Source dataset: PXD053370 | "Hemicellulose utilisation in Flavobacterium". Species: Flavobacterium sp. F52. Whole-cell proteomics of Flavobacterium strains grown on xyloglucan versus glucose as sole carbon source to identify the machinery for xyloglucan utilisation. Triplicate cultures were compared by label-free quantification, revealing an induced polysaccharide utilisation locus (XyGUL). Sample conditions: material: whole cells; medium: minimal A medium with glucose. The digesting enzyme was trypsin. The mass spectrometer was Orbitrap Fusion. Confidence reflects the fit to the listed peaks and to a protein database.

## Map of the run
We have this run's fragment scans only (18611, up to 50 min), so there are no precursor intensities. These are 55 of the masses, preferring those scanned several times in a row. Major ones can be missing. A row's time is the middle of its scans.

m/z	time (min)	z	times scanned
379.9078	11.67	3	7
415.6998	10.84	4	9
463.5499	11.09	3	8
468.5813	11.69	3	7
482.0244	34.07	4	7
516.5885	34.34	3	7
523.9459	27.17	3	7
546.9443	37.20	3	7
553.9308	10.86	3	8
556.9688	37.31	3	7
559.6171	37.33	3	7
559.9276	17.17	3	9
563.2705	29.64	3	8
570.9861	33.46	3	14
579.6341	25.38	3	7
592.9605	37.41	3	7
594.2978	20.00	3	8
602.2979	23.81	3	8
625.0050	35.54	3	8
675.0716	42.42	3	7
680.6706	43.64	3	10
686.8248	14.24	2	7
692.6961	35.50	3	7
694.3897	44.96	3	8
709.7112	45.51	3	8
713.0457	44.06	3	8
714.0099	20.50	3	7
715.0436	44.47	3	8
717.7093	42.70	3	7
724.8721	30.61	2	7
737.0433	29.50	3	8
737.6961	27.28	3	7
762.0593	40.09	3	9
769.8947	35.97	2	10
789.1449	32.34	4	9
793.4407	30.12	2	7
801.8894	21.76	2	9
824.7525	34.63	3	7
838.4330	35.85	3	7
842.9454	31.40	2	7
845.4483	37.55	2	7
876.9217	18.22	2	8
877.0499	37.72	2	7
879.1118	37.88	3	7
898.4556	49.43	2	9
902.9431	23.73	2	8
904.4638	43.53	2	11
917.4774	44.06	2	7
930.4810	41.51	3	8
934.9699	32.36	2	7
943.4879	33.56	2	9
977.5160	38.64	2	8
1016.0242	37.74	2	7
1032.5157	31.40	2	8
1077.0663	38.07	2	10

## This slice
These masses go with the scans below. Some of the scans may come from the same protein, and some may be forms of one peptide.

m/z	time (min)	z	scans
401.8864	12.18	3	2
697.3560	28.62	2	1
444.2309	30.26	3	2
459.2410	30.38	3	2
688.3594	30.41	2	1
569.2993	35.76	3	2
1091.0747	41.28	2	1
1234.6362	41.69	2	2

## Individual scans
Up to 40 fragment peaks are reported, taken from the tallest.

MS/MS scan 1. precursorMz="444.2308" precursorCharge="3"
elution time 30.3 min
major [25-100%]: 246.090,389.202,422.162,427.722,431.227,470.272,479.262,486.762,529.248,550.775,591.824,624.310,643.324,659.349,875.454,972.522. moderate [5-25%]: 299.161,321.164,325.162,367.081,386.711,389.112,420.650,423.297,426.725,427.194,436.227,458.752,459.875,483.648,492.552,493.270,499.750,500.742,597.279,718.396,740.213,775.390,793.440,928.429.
Rank 1: MNLPYEIHVSK - high
Source protein: Homoserine kinase (thrB, A0A444VUK1, Flavobacterium anhuiense)
Annotated peaks:
b2: 246.090
y4: 470.272
int EIHV: 479.262
y8^2: 486.762
b8^2: 499.750
y7: 875.454
y8: 972.522

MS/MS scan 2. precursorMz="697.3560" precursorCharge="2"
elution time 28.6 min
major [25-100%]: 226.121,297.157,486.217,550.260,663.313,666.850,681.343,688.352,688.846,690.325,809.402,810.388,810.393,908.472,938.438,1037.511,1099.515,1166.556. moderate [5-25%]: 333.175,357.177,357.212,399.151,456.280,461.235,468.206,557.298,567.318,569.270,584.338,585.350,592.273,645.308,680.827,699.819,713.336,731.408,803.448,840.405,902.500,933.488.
Rank 1: KDLVQFAMQGEK - high
Source protein: Homoserine kinase (thrB, A0A444VUK1, Flavobacterium anhuiense)
Annotated peaks:
b2-18: 226.121
y3: 333.175
b3: 357.212
b4: 456.280
y4: 461.235
b5-17: 567.318
b5: 584.338
y5: 592.273
y6-18: 645.308
y6: 663.313
parent-18^2: 688.352
parent-17^2: 688.846
b6: 731.408
y7: 810.388
b8: 933.488
y8: 938.438
y9: 1037.511
Likely also present: QVEEVFEKEEK, charge 2, m/z 697.34; its peaks: b3 357.177, b4 486.217, y6 809.402, y7 908.472, y9 1166.556

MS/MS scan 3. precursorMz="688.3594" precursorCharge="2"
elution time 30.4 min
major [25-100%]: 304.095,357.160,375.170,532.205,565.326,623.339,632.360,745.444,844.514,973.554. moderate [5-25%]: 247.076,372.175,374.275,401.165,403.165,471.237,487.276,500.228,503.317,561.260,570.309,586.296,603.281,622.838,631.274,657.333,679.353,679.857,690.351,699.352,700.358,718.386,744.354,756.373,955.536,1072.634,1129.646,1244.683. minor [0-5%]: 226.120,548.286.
Rank 1: MDGVEVLEEVKK - high
Source protein: DNA-binding transcriptional response regulator, NtrC family, contains REC, AAA-type ATPase, and a Fis-type DNA-binding domains (zraR_2, A0AAC9GIK6, Flavobacterium anhuiense)
Annotated peaks:
b2: 247.076
b3: 304.095
int LEE: 372.175
y3: 374.275
a4: 375.170
int DGVE: 401.165
b4: 403.165
y8^2: 487.276
y4: 503.317
b5: 532.205
y10^2: 565.326
a6: 603.281
y11^2: 622.838
b6: 631.274
y5: 632.360
parent-18^2: 679.353
parent-18^2 isotope: 679.857
b7: 744.354
y6: 745.444
y7: 844.514
y8-18: 955.536
y8: 973.554
y9: 1072.634
y10: 1129.646
y11: 1244.683

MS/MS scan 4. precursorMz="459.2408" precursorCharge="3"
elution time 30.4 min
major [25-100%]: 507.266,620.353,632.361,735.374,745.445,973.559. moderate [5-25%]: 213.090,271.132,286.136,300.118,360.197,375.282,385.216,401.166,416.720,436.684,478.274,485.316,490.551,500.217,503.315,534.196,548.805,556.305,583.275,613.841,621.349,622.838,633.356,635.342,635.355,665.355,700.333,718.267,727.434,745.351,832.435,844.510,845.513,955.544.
Same neutral mass as scan 3, at another charge and at about the same time. Recurring here: that scan's y4, y5, y6, y7, y8 and y11^2.
Rank 1: MDGVEVLEEVKK - high
Source protein: DNA-binding transcriptional response regulator, NtrC family, contains REC, AAA-type ATPase, and a Fis-type DNA-binding domains (zraR_2, A0AAC9GIK6, Flavobacterium anhuiense)
Annotated peaks:
int GVE: 286.136
int DGVE: 401.166
y8-18^2: 478.274
y4: 503.315
y11-18^2: 613.841
y11^2: 622.838
y5: 632.361
y6-18: 727.434
y6: 745.445
y7: 844.510
y8-18: 955.544
y8: 973.559

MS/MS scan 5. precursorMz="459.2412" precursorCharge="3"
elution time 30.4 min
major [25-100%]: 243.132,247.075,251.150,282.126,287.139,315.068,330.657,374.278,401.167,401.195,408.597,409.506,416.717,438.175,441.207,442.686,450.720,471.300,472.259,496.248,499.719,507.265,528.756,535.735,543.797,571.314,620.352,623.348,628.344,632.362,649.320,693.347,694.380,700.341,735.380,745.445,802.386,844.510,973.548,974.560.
The same precursor as scan 4 and at about the same time. The peaks in common include that scan's y5, y6, y7 and y8.
Rank 1: MDGVEVLEEVKK - high
Source protein: DNA-binding transcriptional response regulator, NtrC family, contains REC, AAA-type ATPase, and a Fis-type DNA-binding domains (zraR_2, A0AAC9GIK6, Flavobacterium anhuiense)
Annotated peaks:
b2: 247.075
y3: 374.278
y5: 632.362
y6: 745.445
y7: 844.510
y8: 973.548

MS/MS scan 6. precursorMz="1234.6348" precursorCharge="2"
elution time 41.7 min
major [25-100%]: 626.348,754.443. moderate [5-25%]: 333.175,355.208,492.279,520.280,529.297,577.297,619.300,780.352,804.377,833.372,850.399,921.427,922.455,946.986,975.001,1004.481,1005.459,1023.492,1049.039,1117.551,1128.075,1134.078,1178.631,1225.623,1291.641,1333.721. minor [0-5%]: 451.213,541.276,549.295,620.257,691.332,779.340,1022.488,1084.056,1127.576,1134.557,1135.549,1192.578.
Rank 1: ITSAFGSDAATIGVFFEKPPVEGK - high
Annotated peaks:
y3: 333.175
a5: 492.279
b5: 520.280
y5: 529.297
b6: 577.297
y6: 626.348
y7: 754.443
b9: 850.399
b10: 921.427
y19^2: 975.001
b11-18: 1004.481
b11: 1022.488
y21^2: 1084.056
b12-18: 1117.551
y22^2: 1127.576
b12: 1135.549
b13: 1192.578
parent-18^2: 1225.623
b14: 1291.641
y12: 1333.721

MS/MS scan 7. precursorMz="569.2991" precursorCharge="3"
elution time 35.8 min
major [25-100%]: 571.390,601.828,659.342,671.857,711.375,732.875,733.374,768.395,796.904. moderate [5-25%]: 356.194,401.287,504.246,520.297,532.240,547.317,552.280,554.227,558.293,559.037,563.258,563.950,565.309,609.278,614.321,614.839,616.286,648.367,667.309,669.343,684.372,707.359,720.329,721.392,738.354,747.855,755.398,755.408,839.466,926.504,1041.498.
Rank 1: LGAFDYISKPPDLNR - high
Source protein: DNA-binding transcriptional response regulator, NtrC family, contains REC, AAA-type ATPase, and a Fis-type DNA-binding domains (zraR_2, A0AAC9GIK6, Flavobacterium anhuiense)
Annotated peaks:
y6^2: 356.194
b5: 504.246
y9^2: 520.297
y10^2: 601.828
y5: 614.321
y11^2: 659.342
b6: 667.309
y6: 711.375
y12^2: 732.875
y12^2 isotope: 733.374
y13^2: 768.395
y14^2: 796.904
y7: 839.466
y8: 926.504

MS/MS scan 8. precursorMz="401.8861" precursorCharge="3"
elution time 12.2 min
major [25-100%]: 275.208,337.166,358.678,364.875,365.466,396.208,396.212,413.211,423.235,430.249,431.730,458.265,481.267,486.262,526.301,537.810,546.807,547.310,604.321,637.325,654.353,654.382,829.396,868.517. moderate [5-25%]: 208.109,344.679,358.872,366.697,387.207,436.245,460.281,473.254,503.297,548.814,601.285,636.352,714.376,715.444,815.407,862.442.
Rank 1: ELVAHQLHEK - high
Source protein: DNA-binding transcriptional response regulator, NtrC family, contains REC, AAA-type ATPase, and a Fis-type DNA-binding domains (zraR_2, A0AAC9GIK6, Flavobacterium anhuiense)
Annotated peaks:
y9^3: 358.872
y6-18^2: 387.207
y6^2: 396.212
y3: 413.211
y7^2: 431.730
y8^2: 481.267
y4: 526.301
y9^2: 537.810
y5-18: 636.352
y5-17: 637.325
y5: 654.353
y7: 862.442

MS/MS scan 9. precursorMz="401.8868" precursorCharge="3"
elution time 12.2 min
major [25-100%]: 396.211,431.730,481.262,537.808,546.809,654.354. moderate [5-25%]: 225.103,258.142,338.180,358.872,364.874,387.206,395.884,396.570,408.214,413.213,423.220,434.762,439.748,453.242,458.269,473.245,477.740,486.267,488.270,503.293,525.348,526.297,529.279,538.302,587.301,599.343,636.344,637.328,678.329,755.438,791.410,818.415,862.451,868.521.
Same precursor as scan 8 and at about the same time. The peaks in common include scan 8's y4, y5, y6^2, y7, y7^2, y8^2, y9^2 and y9^3.
Rank 1: ELVAHQLHEK - high
Source protein: DNA-binding transcriptional response regulator, NtrC family, contains REC, AAA-type ATPase, and a Fis-type DNA-binding domains (zraR_2, A0AAC9GIK6, Flavobacterium anhuiense)
Annotated peaks:
y2-18: 258.142
y9^3: 358.872
y6-18^2: 387.206
parent-18^3: 395.884
y6^2: 396.211
y3: 413.213
y7-17^2: 423.220
y7^2: 431.730
y8^2: 481.262
y4: 526.297
b9^2: 529.279
y9^2: 537.808
y5-18: 636.344
y5-17: 637.328
y5: 654.354
y6: 791.410
y7: 862.451
Likely also present: ISHLTEHLKK, charge 3, m/z 402.57; its peaks: b3 338.180, y4 525.348, y6 755.438, b7 818.415, y7 868.521

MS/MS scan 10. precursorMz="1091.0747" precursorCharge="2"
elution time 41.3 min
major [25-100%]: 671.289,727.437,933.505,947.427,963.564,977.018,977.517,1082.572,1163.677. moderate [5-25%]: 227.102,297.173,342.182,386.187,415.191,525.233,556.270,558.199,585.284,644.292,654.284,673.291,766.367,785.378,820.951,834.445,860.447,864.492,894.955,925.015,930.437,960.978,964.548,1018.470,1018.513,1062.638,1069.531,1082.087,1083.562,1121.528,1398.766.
Rank 1: IDSPEELYATVVHPQIELK - high
Source protein: Homoserine kinase (thrB, A0A444VUK1, Flavobacterium anhuiense)
Annotated peaks:
int PE: 227.102
b6: 671.289
y6: 727.437
b7-18: 766.367
y7: 864.492
y16^2: 933.505
b8: 947.427
y8: 963.564
y17^2: 977.018
y17^2 isotope: 977.517
b9: 1018.470
y9: 1062.638
parent-17^2: 1082.572
y10: 1163.677

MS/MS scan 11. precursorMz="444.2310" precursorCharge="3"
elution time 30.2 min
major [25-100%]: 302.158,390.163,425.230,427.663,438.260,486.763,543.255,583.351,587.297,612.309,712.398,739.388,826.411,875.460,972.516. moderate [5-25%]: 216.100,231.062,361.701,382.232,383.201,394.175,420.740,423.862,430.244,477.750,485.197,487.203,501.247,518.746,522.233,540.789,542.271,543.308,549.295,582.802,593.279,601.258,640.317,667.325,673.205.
The same precursor as scan 1 and at about the same time. Shared peaks include that scan's y7, y8 and y8^2.
Rank 1: MNLPYEIHVSK - high
Source protein: Homoserine kinase (thrB, A0A444VUK1, Flavobacterium anhuiense)
Annotated peaks:
int PYE: 390.163
y8-18^2: 477.750
y8^2: 486.763
int YEIH: 543.255
y9^2: 543.308
y5: 583.351
y6: 712.398
y7: 875.460
y8: 972.516

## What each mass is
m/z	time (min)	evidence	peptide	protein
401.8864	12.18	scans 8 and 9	ELVAHQLHEK	DNA-binding transcriptional response regulator, NtrC family, contains REC, AAA-type ATPase, and a Fis-type DNA-binding domains (A0AAC9GIK6)
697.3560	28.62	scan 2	KDLVQFAMQGEK	thrB
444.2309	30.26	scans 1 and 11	MNLPYEIHVSK	thrB
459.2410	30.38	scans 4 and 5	MDGVEVLEEVKK	DNA-binding transcriptional response regulator, NtrC family, contains REC, AAA-type ATPase, and a Fis-type DNA-binding domains (A0AAC9GIK6)
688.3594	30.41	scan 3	MDGVEVLEEVKK	DNA-binding transcriptional response regulator, NtrC family, contains REC, AAA-type ATPase, and a Fis-type DNA-binding domains (A0AAC9GIK6)
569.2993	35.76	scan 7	LGAFDYISKPPDLNR	DNA-binding transcriptional response regulator, NtrC family, contains REC, AAA-type ATPase, and a Fis-type DNA-binding domains (A0AAC9GIK6)
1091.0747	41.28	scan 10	IDSPEELYATVVHPQIELK	thrB
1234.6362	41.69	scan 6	ITSAFGSDAATIGVFFEKPPVEGK	-

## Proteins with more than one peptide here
- Scans 1, 2, 10 and 11: 3 peptides of Homoserine kinase (thrB, A0A444VUK1, Flavobacterium anhuiense). These scans cover residues 119-130, 163-181 and 288-298 of its 307 residues.
- Scans 3, 4, 5, 7, 8 and 9: 3 peptides of DNA-binding transcriptional response regulator, NtrC family, contains REC, AAA-type ATPase, and a Fis-type DNA-binding domains (zraR_2, A0AAC9GIK6, Flavobacterium anhuiense). These scans cover residues 66-77, 102-116 and 182-191 of its 393 residues.